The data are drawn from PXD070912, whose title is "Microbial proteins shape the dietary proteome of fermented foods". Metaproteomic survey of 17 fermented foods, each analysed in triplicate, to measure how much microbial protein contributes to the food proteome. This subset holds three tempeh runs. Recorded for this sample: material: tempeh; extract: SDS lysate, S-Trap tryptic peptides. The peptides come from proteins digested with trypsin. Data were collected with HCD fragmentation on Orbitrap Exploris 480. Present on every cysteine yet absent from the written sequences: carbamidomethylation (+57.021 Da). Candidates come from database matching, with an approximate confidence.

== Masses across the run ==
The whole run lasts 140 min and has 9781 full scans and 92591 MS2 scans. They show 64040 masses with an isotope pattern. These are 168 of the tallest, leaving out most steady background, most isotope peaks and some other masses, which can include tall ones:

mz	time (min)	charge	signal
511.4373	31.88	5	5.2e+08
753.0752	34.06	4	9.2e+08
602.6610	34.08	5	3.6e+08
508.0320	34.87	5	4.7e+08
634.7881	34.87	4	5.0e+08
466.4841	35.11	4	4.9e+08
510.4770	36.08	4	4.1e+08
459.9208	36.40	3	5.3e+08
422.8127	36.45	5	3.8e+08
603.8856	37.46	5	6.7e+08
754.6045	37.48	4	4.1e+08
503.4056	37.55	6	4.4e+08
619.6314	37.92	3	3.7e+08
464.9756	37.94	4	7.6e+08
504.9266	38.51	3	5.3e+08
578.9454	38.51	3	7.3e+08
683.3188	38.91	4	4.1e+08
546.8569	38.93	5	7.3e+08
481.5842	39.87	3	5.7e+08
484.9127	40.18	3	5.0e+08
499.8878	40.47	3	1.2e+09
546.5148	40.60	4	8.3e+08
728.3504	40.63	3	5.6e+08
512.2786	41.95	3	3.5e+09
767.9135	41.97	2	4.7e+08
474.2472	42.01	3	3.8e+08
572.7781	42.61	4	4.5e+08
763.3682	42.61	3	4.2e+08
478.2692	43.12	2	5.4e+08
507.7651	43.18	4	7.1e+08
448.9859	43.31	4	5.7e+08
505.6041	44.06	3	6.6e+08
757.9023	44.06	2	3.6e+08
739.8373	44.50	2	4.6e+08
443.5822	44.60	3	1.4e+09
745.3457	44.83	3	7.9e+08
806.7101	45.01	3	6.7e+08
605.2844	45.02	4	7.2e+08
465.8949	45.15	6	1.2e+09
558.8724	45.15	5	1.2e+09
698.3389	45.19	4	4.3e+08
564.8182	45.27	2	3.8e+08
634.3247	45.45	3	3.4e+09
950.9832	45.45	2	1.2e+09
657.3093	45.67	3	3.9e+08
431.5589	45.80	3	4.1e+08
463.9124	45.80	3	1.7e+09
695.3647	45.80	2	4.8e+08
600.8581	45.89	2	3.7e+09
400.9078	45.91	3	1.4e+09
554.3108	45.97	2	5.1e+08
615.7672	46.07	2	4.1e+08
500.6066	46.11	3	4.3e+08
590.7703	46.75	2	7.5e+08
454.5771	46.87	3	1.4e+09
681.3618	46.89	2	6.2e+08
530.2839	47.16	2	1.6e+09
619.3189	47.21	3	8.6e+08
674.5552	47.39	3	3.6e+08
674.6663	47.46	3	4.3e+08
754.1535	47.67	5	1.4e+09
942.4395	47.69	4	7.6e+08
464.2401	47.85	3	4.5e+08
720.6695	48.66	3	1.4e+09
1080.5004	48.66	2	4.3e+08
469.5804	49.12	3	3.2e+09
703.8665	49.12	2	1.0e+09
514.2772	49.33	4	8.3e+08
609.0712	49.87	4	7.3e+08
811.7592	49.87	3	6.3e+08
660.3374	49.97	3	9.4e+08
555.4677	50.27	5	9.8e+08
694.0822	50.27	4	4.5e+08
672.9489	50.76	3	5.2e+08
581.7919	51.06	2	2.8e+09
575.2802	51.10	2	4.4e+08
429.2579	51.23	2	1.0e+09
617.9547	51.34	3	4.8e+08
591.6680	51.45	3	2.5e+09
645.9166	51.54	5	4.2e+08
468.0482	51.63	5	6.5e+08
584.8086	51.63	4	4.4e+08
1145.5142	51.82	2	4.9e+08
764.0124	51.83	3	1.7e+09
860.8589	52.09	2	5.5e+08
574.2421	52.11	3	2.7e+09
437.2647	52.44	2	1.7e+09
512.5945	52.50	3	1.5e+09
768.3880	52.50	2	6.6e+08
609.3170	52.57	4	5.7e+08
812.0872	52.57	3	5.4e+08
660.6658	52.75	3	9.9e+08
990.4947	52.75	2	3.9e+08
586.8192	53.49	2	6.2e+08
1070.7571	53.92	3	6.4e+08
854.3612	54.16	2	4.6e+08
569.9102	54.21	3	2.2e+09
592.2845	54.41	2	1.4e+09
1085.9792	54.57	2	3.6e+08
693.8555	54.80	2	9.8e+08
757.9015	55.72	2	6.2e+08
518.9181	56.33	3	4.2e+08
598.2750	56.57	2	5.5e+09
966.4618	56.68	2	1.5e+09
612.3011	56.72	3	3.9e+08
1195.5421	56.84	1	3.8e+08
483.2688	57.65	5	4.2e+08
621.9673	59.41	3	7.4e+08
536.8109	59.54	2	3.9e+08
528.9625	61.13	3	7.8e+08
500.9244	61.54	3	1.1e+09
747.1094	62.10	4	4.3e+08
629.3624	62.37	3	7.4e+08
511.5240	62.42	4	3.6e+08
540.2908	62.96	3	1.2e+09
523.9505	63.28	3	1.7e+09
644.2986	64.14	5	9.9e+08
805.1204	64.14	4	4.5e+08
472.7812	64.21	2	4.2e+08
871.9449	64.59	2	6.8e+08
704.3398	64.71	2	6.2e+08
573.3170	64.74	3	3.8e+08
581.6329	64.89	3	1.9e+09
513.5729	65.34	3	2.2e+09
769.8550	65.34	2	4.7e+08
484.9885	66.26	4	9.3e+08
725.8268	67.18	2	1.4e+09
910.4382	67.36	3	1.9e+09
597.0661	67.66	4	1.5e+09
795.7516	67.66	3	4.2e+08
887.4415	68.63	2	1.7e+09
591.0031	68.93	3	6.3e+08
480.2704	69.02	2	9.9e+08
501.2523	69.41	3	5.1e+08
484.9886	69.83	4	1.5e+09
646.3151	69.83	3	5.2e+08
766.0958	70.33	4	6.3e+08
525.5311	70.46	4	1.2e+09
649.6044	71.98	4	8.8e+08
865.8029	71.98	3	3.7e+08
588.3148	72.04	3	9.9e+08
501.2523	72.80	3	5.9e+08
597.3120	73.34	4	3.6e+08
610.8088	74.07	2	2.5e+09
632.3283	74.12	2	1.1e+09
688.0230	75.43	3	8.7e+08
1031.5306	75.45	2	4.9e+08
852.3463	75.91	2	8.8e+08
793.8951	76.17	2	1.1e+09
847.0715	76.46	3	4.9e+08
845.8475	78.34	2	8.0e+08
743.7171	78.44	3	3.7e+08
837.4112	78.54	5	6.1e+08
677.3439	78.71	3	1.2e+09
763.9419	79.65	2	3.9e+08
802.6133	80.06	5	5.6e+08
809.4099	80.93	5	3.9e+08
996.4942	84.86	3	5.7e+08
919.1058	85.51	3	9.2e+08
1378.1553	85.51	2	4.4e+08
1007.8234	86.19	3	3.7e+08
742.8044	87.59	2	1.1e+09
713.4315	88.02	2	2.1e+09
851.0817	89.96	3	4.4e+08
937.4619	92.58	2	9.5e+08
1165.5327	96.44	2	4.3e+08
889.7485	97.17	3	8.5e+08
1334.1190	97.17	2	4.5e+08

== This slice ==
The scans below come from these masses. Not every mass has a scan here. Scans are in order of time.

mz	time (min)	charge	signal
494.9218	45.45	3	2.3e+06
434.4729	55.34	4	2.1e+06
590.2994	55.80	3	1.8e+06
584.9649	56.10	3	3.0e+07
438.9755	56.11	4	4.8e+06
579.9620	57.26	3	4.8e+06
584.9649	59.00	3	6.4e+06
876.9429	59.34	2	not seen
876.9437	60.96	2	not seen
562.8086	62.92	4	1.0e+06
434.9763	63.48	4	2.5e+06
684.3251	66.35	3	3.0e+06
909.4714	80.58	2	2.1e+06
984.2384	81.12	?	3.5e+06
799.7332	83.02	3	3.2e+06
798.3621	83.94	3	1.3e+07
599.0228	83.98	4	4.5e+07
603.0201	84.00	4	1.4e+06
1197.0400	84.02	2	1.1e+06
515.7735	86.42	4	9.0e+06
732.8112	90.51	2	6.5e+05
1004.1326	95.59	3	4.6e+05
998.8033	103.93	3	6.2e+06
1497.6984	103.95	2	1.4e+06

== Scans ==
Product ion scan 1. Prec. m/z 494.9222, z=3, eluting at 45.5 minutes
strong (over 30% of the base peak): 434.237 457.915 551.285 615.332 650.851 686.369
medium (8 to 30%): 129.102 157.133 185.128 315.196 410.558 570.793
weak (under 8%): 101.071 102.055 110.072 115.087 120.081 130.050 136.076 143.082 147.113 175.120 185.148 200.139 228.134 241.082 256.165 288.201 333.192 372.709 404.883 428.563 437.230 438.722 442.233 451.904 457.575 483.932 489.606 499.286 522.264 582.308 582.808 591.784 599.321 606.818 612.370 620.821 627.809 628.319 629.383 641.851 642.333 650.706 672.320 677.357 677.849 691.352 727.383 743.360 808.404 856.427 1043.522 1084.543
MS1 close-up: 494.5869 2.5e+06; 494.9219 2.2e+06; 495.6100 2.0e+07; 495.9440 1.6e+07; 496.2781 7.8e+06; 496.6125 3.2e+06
Candidates, best first: no peptide assigned

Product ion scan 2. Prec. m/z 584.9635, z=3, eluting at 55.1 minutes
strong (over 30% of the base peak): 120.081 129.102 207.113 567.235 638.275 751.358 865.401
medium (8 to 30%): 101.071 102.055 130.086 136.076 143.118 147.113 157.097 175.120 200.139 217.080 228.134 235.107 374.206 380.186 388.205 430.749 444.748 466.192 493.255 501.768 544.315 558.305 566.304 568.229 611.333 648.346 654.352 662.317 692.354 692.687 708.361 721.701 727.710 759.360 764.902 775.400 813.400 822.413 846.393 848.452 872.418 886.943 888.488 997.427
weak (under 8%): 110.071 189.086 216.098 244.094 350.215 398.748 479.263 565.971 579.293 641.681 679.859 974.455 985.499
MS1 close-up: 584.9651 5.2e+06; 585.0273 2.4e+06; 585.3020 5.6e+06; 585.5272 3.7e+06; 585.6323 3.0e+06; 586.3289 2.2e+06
Candidates, best first:
1) KM[Oxidation]EKELINLATMCR, probability 0.99
Fragment ions: {"imm E": 102.055, "y(1)": 175.120, "b(6)++": 388.205, "b(7)++": 444.748, "y(3)": 466.192, "b(8)-NH3++": 493.255, "b(8)++": 501.768, "b(9)++": 558.305, "y(4)": 567.235, "precursor-NH3+++": 579.293, "y(5)": 638.275, "b(5)": 662.317, "y(6)": 751.358, "b(6)": 775.400, "y(7)": 865.401, "b(7)": 888.488, "b(8)-NH3": 985.499}

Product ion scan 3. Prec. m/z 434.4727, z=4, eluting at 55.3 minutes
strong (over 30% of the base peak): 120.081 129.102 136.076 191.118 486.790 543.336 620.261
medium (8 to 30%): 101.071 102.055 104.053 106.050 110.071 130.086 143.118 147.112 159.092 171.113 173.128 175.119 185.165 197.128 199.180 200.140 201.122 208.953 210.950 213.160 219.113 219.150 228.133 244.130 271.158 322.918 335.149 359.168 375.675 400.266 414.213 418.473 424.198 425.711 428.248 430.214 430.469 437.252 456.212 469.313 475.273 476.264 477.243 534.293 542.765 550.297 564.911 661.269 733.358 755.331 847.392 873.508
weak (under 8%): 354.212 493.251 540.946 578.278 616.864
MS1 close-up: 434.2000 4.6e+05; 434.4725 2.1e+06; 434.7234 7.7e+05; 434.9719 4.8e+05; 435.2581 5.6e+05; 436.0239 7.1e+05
Candidates, best first:
1) KM[Oxidation]EKELINLAT[Dehydrated]MCR, probability 0.35
2) none of these, probability 0.65
Fragment ions: {"imm E": 102.055, "imm M": 104.053, "y(1)": 175.119, "y(2)": 335.149, "precursor-CH4SO++++": 418.473, "y(7)++": 424.198, "precursor-NH3++++": 430.214, "precursor-NH3++++ iso1": 430.469, "b(8)-NH3++": 493.251, "y(5)": 620.261, "y(6)": 733.358, "y(7)": 847.392}

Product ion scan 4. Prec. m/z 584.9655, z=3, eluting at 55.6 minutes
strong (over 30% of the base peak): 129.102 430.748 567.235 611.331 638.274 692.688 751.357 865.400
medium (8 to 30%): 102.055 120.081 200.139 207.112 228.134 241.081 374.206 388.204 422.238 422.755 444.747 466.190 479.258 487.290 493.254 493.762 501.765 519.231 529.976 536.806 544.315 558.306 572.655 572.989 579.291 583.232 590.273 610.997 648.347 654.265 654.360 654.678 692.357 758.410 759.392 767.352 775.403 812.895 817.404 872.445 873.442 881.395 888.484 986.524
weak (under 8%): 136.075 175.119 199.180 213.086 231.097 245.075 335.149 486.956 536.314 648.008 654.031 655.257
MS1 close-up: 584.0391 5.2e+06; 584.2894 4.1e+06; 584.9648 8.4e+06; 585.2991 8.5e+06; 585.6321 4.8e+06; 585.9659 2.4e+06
The same precursor as scan 2 and at about the same time. Shared peaks include that scan's b(8)++, b(9)++, y(1), y(3), y(4), y(5), y(6) and y(7).
Candidates, best first:
1) KM[Oxidation]EKELINLATMCR, probability 0.99
Fragment ions: {"imm E": 102.055, "y(1)": 175.119, "y(2)": 335.149, "b(6)++": 388.204, "b(7)++": 444.747, "y(3)": 466.190, "b(8)-NH3++": 493.254, "b(8)++": 501.765, "b(9)++": 558.306, "y(4)": 567.235, "precursor-NH3+++": 579.291, "y(5)": 638.274, "y(6)": 751.357, "b(6)": 775.403, "y(13)++": 812.895, "y(7)": 865.400, "b(7)": 888.484}

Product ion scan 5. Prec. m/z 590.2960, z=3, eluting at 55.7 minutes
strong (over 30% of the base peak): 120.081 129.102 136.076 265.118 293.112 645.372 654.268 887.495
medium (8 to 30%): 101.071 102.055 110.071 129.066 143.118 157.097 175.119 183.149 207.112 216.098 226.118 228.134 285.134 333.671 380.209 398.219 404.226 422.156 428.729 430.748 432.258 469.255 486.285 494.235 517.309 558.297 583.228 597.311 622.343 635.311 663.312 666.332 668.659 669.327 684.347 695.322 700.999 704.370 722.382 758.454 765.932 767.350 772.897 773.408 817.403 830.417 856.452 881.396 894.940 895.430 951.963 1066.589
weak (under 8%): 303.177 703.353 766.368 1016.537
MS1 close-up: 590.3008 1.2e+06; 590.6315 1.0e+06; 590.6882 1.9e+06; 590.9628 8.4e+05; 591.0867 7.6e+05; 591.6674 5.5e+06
Against scan 4, this peptide measures about 15.99 Da heavier. Recurring here: that scan's y(1). Shifted by that mass: scan 4's y(4) to 583.228, y(5) to 654.268, y(6) to 767.350, y(7) to 881.396.
Candidates, best first:
1) KM[Oxidation]EKELINLATM[Oxidation]CR, probability 0.90
Fragment ions: {"imm E": 102.055, "y(1)": 175.119, "y(4)": 583.228, "y(5)": 654.268, "y(6)-CH4SO": 703.353, "y(6)": 767.350, "y(7)": 881.396}
Another precursor seems to contribute: HFLAQSFNTNEDTAEKLRSPDDERK, charge 5, m/z 590.49; its peaks: b(2) 285.134, b(3) 398.219, y(3) 432.258, b(4) 469.255, b(5) 597.311, b(6) 684.347

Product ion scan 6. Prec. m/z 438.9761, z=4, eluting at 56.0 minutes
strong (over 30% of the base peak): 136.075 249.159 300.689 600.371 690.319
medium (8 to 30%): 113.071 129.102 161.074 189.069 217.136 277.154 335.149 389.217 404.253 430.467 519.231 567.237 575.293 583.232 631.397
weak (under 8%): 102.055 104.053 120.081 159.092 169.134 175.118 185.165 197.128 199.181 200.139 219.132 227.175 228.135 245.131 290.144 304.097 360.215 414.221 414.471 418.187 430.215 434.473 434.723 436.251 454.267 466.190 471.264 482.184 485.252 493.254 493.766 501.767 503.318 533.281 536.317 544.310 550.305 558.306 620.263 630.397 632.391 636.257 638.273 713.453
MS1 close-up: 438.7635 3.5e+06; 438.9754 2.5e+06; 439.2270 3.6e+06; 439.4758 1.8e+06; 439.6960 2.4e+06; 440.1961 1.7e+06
The same neutral mass as scan 4, at another charge and at about the same time. Recurring here: that scan's b(8)++, b(9)++, y(1), y(2), y(3), y(4) and y(5).
Candidates, best first:
1) KM[Oxidation]EKELINLATMCR, probability 0.90
Fragment ions: {"imm E": 102.055, "imm M": 104.053, "y(1)": 175.118, "y(2)": 335.149, "precursor-H2O++++": 434.473, "precursor-NH3++++": 434.723, "y(3)": 466.190, "y(12)+++": 493.254, "b(8)++": 501.767, "b(9)++": 558.306, "y(4)": 567.237, "y(5)-H2O": 620.263, "y(5)": 638.273}

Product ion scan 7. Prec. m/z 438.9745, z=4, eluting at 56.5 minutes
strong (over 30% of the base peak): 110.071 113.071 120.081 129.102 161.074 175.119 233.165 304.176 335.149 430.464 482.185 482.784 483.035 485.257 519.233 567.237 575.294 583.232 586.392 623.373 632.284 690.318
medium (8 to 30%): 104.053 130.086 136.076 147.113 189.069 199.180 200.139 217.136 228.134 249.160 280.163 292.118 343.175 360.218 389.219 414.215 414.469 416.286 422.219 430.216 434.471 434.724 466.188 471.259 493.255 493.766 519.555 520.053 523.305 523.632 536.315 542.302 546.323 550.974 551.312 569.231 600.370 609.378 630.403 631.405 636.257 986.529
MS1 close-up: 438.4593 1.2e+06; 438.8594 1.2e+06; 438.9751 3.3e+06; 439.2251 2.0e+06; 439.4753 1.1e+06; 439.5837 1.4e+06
Candidates, best first:
1) KMEKELINLATM[Oxidation]CR, probability 0.90
Fragment ions: {"imm M": 104.053, "y(1)": 175.119, "y(4)++": 292.118, "y(2)": 335.149, "precursor-H2O++++": 434.471, "precursor-NH3++++": 434.724, "y(3)": 482.185, "b(8)-NH3++": 485.257, "b(8)++": 493.766, "y(4)-CH4SO": 519.233, "y(4)": 583.232, "y(5)-H2O": 636.257, "b(8)": 986.529}

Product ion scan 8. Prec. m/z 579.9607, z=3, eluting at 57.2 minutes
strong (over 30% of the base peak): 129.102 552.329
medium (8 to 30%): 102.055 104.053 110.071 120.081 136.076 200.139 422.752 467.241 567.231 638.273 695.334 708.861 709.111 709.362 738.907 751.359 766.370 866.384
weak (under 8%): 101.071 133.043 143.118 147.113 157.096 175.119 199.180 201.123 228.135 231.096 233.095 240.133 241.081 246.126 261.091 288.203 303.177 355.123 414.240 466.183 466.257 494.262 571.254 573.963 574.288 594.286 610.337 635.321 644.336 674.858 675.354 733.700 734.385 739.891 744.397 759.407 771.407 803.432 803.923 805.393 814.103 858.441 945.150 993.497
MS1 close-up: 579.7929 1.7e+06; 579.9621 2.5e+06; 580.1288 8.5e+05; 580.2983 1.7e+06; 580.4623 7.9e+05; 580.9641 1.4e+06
Compared with scan 2, this peptide measures about 15.01 Da lighter. Shared peaks include that scan's y(1), y(3), y(4), y(5) and y(6). Shifted by that mass, divided by the ion's charge: scan 2's b(8)++ to 494.262.
Candidates, best first:
1) KMEKELIN[Deamidated]LATMCR, probability 0.99
Fragment ions: {"imm E": 102.055, "imm M": 104.053, "imm C(cam)": 133.043, "y(1)": 175.119, "y(3)": 466.183, "b(8)++": 494.262, "y(4)": 567.231, "precursor-H2O+++": 573.963, "precursor-NH3+++": 574.288, "y(5)": 638.273, "y(11)++": 675.354, "y(6)": 751.359, "b(6)": 759.407, "y(13)++": 805.393, "y(7)": 866.384}

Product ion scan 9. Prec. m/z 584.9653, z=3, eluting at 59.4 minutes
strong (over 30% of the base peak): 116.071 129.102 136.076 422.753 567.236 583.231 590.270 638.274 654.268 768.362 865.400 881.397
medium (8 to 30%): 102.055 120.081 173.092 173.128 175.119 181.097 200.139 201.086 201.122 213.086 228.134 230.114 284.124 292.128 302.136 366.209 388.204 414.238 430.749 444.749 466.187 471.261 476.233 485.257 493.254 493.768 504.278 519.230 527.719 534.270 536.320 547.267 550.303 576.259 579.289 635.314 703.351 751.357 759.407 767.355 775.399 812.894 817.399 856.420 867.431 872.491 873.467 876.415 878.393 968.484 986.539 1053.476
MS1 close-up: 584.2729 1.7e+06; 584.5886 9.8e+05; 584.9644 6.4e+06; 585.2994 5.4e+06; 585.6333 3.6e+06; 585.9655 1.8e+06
Same neutral mass as scan 7, in a different charge state, but 3 min later. Recurring here: scan 7's b(8), b(8)++, y(1) and y(4).
Candidates, best first:
1) KMEKELINLATM[Oxidation]CR, probability 0.50
2) KM[Oxidation]EKELINLATMCR, probability 0.50
Same sequence; the site is what is uncertain.
Fragment ions (top candidate): {"imm E": 102.055, "y(1)": 175.119, "b(8)-NH3++": 485.257, "b(8)++": 493.768, "precursor-NH3+++": 579.289, "y(4)": 583.231, "y(5)-CH4SO": 590.270, "y(5)": 654.268, "y(6)-CH4SO": 703.351, "b(6)": 759.407, "y(6)": 767.355, "y(13)++": 812.894, "y(7)-CH4SO": 817.399, "b(7)": 872.491, "y(7)": 881.397, "b(8)": 986.539}

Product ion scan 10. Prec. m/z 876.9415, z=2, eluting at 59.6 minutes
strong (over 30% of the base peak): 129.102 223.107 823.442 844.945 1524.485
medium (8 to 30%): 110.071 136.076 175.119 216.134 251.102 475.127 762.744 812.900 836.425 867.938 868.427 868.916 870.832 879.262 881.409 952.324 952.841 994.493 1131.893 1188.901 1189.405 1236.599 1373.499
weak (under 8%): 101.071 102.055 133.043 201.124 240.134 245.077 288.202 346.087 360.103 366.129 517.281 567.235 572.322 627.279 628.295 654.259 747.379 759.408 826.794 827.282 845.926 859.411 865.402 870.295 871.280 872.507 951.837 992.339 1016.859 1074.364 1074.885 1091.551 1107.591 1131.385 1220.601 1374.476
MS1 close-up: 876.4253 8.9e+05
Compared with scan 5, this peptide measures about 16.00 Da lighter. The peaks in common include that scan's y(1), y(5) and y(7).
Candidates, best first:
1) KMEKELINLATM[Oxidation]CR, probability 0.90
Fragment ions: {"imm E": 102.055, "imm C(cam)": 133.043, "y(1)": 175.119, "b(4)": 517.281, "y(5)": 654.259, "y(12)++": 747.379, "b(6)": 759.408, "y(13)++": 812.900, "precursor-CH4SO++": 844.945, "precursor-H2O++": 867.938, "precursor-NH3++": 868.427, "b(7)": 872.507, "y(7)": 881.409, "y(8)": 994.493, "y(10)": 1236.599}

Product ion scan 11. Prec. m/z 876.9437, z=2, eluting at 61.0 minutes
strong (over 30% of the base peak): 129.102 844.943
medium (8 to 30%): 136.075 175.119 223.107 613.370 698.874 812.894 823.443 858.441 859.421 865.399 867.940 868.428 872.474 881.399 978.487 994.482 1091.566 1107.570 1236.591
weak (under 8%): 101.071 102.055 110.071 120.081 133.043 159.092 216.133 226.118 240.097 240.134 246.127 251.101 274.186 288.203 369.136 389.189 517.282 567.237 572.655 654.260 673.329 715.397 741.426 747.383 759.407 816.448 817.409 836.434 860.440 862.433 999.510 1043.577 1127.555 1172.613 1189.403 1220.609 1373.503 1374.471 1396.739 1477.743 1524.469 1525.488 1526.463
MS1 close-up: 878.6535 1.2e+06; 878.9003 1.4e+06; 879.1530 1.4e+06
Same precursor as scan 10. The peaks in common include that scan's b(6), y(1), y(5), y(7), y(8), y(10), y(12)++ and y(13)++.
Candidates, best first:
1) KMEKELINLATM[Oxidation]CR, probability 0.95
Fragment ions: {"imm E": 102.055, "imm C(cam)": 133.043, "y(1)": 175.119, "b(3)": 389.189, "b(4)": 517.282, "y(5)": 654.260, "y(12)++": 747.383, "b(6)": 759.407, "y(13)++": 812.894, "precursor-CH4SO++": 844.943, "precursor-H2O++": 867.940, "precursor-NH3++": 868.428, "b(7)": 872.474, "y(7)": 881.399, "y(8)": 994.482, "y(9)": 1107.570, "y(10)-CH4SO": 1172.613, "y(10)": 1236.591}

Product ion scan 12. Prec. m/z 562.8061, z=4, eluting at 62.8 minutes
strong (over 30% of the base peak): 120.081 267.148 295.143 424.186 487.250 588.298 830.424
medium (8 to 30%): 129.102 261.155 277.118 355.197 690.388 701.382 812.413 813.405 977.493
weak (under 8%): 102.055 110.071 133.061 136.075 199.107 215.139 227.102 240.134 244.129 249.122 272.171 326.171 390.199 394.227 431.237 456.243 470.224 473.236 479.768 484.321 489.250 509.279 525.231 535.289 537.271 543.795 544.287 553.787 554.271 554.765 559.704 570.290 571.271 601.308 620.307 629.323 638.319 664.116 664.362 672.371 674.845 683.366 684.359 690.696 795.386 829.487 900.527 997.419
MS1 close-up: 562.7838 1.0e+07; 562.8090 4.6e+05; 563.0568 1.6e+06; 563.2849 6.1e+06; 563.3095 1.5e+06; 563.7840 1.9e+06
Candidates, best first:
1) AVLHPTAPLFDQESQTLKPR, probability 0.90
Fragment ions: {"imm E": 102.055, "imm H": 110.071, "imm F": 120.081, "y(2)": 272.171, "b(8)++": 394.227, "y(8)++": 479.768, "y(9)-NH3++": 535.289, "y(9)++": 543.795, "y(10)++": 601.308, "y(11)++": 674.845, "b(7)": 690.388, "y(7)": 829.487, "b(9)": 900.527}

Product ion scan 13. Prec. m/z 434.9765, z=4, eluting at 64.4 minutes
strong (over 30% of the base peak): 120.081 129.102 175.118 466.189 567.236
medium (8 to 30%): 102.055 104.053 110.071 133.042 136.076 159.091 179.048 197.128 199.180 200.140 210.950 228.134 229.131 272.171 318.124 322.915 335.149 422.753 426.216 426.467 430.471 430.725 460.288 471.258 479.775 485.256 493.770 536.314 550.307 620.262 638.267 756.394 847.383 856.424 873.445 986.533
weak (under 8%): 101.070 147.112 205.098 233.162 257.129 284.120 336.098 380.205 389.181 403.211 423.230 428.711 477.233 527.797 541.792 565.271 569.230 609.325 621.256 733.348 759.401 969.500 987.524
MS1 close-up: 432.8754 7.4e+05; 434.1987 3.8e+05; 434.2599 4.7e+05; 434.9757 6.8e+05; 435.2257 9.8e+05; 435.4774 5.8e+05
Against scan 8, the neutral mass is about 0.98 Da lighter. The peaks in common include scan 8's b(6), y(1), y(3), y(4) and y(5). Moved by the same mass, divided by the ion's charge: that scan's b(8)++ to 493.770.
Candidates, best first:
1) KMEKELINLATMCR, probability 0.99
Fragment ions: {"imm E": 102.055, "imm M": 104.053, "imm C(cam)": 133.042, "y(1)": 175.118, "internal IN-CO": 200.140, "internal IN": 228.134, "y(4)++": 284.120, "y(2)-NH3": 318.124, "y(2)": 335.149, "b(6)++": 380.205, "b(3)": 389.181, "precursor-H2O++++": 430.471, "precursor-NH3++++": 430.725, "y(3)": 466.189, "b(8)-NH3++": 485.256, "b(8)++": 493.770, "b(9)-NH3++": 541.792, "b(9)++": 550.307, "y(4)": 567.236, "y(5)-H2O": 620.262, "y(5)-NH3": 621.256, "y(5)": 638.267, "y(6)-H2O": 733.348, "b(6)": 759.401, "y(7)-H2O": 847.383, "b(8)-NH3": 969.500, "b(8)": 986.533}

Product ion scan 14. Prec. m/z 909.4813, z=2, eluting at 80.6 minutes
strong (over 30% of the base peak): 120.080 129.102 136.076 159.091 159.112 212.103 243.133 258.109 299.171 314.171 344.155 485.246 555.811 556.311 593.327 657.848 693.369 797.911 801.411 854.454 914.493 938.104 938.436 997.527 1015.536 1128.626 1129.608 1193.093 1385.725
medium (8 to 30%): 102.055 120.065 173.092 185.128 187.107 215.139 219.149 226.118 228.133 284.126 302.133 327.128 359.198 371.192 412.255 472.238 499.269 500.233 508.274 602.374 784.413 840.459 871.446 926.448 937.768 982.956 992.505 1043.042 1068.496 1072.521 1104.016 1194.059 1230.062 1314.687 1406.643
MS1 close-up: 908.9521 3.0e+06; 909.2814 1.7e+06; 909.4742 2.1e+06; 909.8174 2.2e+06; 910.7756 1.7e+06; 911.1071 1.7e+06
Candidates, best first:
1) SSAIKENAITIGEALEAT, probability 0.99
Fragment ions: {"y(1)-H2O": 102.055, "y(1)": 120.065, "y(2)-H2O": 173.092, "internal GEA": 258.109, "internal NAI": 299.171, "y(3)-H2O": 302.133, "internal EAL": 314.171, "internal IGEA": 371.192, "b(10)-H2O++": 499.269, "b(10)++": 508.274, "b(11)-H2O++": 555.811, "b(11)-H2O++ iso1": 556.311, "b(12)++": 593.327, "b(13)++": 657.848, "b(14)++": 693.369, "b(8)": 801.411, "b(9)": 914.493, "b(10)-H2O": 997.527, "b(10)": 1015.536, "b(11)": 1128.626, "b(13)": 1314.687, "b(14)": 1385.725}

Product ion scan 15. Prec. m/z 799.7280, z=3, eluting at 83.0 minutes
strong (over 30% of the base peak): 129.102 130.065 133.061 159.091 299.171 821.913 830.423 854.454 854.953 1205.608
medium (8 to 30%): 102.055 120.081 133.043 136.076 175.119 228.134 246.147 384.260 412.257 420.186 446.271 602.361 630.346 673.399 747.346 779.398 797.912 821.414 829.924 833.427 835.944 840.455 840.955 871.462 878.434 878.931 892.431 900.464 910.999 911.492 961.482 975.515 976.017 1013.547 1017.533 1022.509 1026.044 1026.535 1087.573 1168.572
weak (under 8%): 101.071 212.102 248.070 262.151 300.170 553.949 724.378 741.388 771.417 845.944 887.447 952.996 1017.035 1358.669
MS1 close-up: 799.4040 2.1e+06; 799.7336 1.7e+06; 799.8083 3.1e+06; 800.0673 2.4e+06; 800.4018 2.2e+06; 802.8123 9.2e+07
Candidates, best first:
1) KLDLTAEELSEEKALAYSCLN, probability 0.90
Fragment ions: {"imm E": 102.055, "imm C(cam)": 133.043, "y(1)": 133.061, "imm Y": 136.076, "y(2)-H2O": 228.134, "y(2)": 246.147, "b(7)": 771.417, "b(14)++": 779.398, "b(15)++": 835.944, "b(16)++": 871.462, "b(8)": 900.464, "b(17)++": 952.996, "b(9)": 1013.547, "y(9)-NH3": 1022.509, "y(10)": 1168.572, "b(12)": 1358.669}

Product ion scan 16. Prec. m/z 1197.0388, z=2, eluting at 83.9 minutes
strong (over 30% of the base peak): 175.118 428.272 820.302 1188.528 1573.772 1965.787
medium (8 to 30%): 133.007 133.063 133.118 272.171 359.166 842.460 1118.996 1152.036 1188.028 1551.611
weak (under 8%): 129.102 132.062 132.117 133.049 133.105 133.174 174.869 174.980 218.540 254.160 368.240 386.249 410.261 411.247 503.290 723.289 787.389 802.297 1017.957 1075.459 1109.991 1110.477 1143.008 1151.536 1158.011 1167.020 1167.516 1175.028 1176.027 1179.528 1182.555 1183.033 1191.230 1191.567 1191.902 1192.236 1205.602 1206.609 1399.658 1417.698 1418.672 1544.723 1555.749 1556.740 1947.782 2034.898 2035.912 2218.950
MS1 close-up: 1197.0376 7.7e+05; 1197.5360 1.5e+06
Candidates, best first:
1) SRDWCDPSSPFTDLWDPRR, probability 0.90
Fragment ions: {"y(1)": 175.118, "internal PR": 254.160, "b(3)": 359.166, "y(3)-H2O": 410.261, "y(3)-NH3": 411.247, "y(3)": 428.272, "y(13)++": 787.389, "b(6)-H2O": 802.297, "b(6)": 820.302, "y(6)": 842.460, "y(16)++": 1017.957, "precursor-H2O++": 1188.028, "precursor-NH3++": 1188.528, "y(9)": 1205.602, "y(9) iso1": 1206.609, "b(13)": 1551.611, "y(13)-H2O": 1555.749, "y(13)-NH3": 1556.740, "y(13)": 1573.772, "b(16)-H2O": 1947.782, "b(16)": 1965.787, "y(16)": 2034.898, "y(16) iso1": 2035.912, "b(18)": 2218.950}

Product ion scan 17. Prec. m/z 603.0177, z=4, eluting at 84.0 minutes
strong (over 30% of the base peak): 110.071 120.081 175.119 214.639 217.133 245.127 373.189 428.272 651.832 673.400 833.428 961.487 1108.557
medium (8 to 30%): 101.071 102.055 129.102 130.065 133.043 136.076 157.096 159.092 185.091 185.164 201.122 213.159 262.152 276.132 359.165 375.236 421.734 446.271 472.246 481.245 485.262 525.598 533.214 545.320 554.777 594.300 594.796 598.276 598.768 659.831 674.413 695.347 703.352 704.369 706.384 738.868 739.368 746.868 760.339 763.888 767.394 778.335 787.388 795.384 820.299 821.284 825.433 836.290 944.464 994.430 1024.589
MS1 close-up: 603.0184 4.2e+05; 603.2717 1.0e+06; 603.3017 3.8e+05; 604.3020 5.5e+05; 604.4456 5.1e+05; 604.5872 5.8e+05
Candidates, best first:
1) SRDW[Oxidation]CDPSSPFTDLWDPRR, probability 0.25
2) SRDWCDP[Oxidation]SSPFTDLWDPRR, probability 0.15
3) none of these, probability 0.60
Same sequence; the site is what is uncertain.
Fragment ions (top candidate): {"imm F": 120.081, "imm C(cam)": 133.043, "imm W": 159.092, "y(1)": 175.119, "y(3)++": 214.639, "b(3)": 359.165, "y(6)++": 421.734, "y(3)": 428.272, "y(9)-H2O++": 594.300, "y(9)-NH3++": 594.796, "precursor-NH3++++": 598.768, "y(10)++": 651.832, "y(11)++": 695.347, "y(12)++": 738.868, "y(12)++ iso1": 739.368, "y(13)++": 787.388, "y(6)-NH3": 825.433, "b(6)": 836.290}

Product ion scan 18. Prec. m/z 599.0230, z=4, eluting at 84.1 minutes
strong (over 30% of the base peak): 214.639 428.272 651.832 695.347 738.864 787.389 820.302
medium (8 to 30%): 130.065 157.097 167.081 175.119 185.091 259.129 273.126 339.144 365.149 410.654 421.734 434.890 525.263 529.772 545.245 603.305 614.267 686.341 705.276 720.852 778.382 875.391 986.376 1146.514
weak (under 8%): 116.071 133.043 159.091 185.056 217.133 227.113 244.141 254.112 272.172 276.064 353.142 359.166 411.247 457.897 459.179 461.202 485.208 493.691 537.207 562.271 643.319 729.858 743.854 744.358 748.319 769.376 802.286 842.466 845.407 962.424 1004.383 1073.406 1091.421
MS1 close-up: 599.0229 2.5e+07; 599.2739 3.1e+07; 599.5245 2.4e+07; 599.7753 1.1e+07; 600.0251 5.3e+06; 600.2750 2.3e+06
Same neutral mass as scan 16, in a different charge state and at about the same time. Shared peaks include scan 16's b(3), b(6), y(1), y(3), y(6) and y(13)++.
Candidates, best first:
1) SRDWCDPSSPFTDLWDPRR, probability 0.99
Fragment ions: {"imm C(cam)": 133.043, "internal PS-CO": 157.097, "imm W": 159.091, "internal PS-H2O": 167.081, "y(1)": 175.119, "internal PS": 185.091, "y(3)++": 214.639, "b(2)-NH3": 227.113, "b(2)": 244.141, "b(4)++": 273.126, "internal CD": 276.064, "b(5)++": 353.142, "b(3)": 359.166, "b(6)++": 410.654, "y(3)-NH3": 411.247, "y(6)++": 421.734, "y(3)": 428.272, "y(10)+++": 434.890, "b(7)++": 459.179, "internal PFTD": 461.202, "b(8)-H2O++": 493.691, "y(13)+++": 525.263, "y(8)++": 529.772, "b(9)-H2O++": 537.207, "b(4)": 545.245, "y(9)++": 603.305, "y(10)-NH3++": 643.319, "y(10)++": 651.832, "y(11)-H2O++": 686.341, "y(11)++": 695.347, "b(5)": 705.276, "y(12)-H2O++": 729.858, "y(12)++": 738.864, "y(13)-H2O++": 778.382, "y(13)++": 787.389, "b(6)-H2O": 802.286, "b(6)": 820.302, "y(6)": 842.466, "b(8)-H2O": 986.376, "b(8)": 1004.383, "b(9)-H2O": 1073.406, "b(9)": 1091.421}

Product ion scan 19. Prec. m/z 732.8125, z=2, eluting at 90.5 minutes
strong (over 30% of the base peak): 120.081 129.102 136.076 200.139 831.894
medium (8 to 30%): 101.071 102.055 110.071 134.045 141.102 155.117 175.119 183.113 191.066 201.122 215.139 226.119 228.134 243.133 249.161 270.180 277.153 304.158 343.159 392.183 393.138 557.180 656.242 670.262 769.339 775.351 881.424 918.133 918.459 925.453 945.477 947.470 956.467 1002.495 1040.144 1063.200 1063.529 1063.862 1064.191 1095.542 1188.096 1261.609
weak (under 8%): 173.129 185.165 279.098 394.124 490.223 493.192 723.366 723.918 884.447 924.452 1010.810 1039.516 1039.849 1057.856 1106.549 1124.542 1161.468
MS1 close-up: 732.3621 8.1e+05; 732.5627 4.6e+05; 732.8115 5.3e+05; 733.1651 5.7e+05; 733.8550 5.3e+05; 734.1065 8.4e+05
Candidates, best first:
1) IYDYDVYNDLGD, probability 0.90
Fragment ions: {"y(1)": 134.045, "imm Y": 136.076, "y(2)": 191.066, "a(2)": 249.161, "b(2)": 277.153, "b(3)": 392.183, "b(5)": 670.262, "b(6)": 769.339, "b(9)": 1161.468}

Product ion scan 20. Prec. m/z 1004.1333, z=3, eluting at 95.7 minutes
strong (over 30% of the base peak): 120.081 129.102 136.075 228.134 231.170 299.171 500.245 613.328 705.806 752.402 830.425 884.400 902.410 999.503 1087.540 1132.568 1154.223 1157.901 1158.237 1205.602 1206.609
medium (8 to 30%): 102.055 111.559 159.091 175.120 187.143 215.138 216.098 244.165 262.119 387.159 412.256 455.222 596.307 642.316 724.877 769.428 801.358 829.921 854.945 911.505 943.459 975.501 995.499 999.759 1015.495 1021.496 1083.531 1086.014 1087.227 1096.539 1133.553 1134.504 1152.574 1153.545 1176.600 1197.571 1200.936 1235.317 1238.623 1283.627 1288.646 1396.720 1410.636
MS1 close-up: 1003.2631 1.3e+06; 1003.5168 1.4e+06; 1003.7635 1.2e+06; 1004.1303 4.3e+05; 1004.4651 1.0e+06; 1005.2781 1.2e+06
Candidates, best first:
1) NTGNLLGVCGM[Oxidation]NYFASYPTKEESETLV, probability 0.90
Fragment ions: {"imm E": 102.055, "imm F": 120.081, "imm Y": 136.075, "b(2)": 216.098, "y(2)": 231.170, "b(4)": 387.159, "b(5)": 500.245, "b(6)-NH3": 596.307, "b(6)": 613.328, "b(8)-NH3": 752.402, "b(8)": 769.428, "y(10)": 1132.568}

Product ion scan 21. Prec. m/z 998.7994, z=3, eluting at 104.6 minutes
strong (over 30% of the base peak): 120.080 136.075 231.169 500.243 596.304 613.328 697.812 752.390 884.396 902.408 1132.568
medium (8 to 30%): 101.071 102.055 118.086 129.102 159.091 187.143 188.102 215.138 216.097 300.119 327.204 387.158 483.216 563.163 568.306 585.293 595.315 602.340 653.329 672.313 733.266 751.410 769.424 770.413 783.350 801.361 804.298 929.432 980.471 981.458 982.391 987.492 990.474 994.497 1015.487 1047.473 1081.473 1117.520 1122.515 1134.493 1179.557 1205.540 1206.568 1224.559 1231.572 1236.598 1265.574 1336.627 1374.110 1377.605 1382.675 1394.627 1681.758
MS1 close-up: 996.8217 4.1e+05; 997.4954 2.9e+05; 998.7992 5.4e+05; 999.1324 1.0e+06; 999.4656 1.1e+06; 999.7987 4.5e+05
Against scan 20, this peptide measures about 16.00 Da lighter. Recurring here: that scan's b(2), b(4), b(5), b(6), b(8), y(2) and y(10).
Candidates, best first:
1) NTGNLLGVCGMNYFASYPTKEESETLV, probability 0.90
Fragment ions: {"imm E": 102.055, "y(1)": 118.086, "imm F": 120.080, "imm Y": 136.075, "internal TL-CO": 187.143, "a(2)": 188.102, "internal TL": 215.138, "b(2)": 216.097, "y(2)": 231.169, "internal PTK": 327.204, "b(4)": 387.158, "b(5)-NH3": 483.216, "b(5)": 500.243, "b(6)-H2O": 595.315, "b(6)-NH3": 596.304, "b(6)": 613.328, "b(7)-NH3": 653.329, "b(8)-H2O": 751.410, "b(8)-NH3": 752.390, "b(8)": 769.424, "b(11)": 1117.520, "y(10)": 1132.568, "b(12)": 1231.572, "b(25)-NH3++": 1374.110, "b(13)-NH3": 1377.605, "y(12)": 1382.675, "b(13)": 1394.627, "b(16)-H2O": 1681.758}

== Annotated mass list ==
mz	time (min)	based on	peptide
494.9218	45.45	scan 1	unlabelled
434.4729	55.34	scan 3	KM[Oxidation]EKELINLAT[Dehydrated]MCR (only a guess)
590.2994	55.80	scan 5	KM[Oxidation]EKELINLATM[Oxidation]CR
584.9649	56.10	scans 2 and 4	KM[Oxidation]EKELINLATMCR
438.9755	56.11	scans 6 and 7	KMEKELINLATM[Oxidation]CR
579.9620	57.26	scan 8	KMEKELIN[Deamidated]LATMCR
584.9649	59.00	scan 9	KMEKELINLATM[Oxidation]CR (site uncertain)
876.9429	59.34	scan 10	KMEKELINLATM[Oxidation]CR
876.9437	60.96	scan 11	KMEKELINLATM[Oxidation]CR
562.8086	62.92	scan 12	AVLHPTAPLFDQESQTLKPR
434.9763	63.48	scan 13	KMEKELINLATMCR
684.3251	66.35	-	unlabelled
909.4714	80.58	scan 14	SSAIKENAITIGEALEAT
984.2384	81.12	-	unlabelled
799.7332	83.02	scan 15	KLDLTAEELSEEKALAYSCLN
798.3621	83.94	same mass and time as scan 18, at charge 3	SRDWCDPSSPFTDLWDPRR
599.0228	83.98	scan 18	SRDWCDPSSPFTDLWDPRR
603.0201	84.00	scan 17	SRDW[Oxidation]CDPSSPFTDLWDPRR (only a guess)
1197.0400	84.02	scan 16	SRDWCDPSSPFTDLWDPRR
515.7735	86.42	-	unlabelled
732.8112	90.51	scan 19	IYDYDVYNDLGD
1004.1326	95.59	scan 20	NTGNLLGVCGM[Oxidation]NYFASYPTKEESETLV
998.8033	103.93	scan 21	NTGNLLGVCGMNYFASYPTKEESETLV
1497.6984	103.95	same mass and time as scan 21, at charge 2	NTGNLLGVCGMNYFASYPTKEESETLV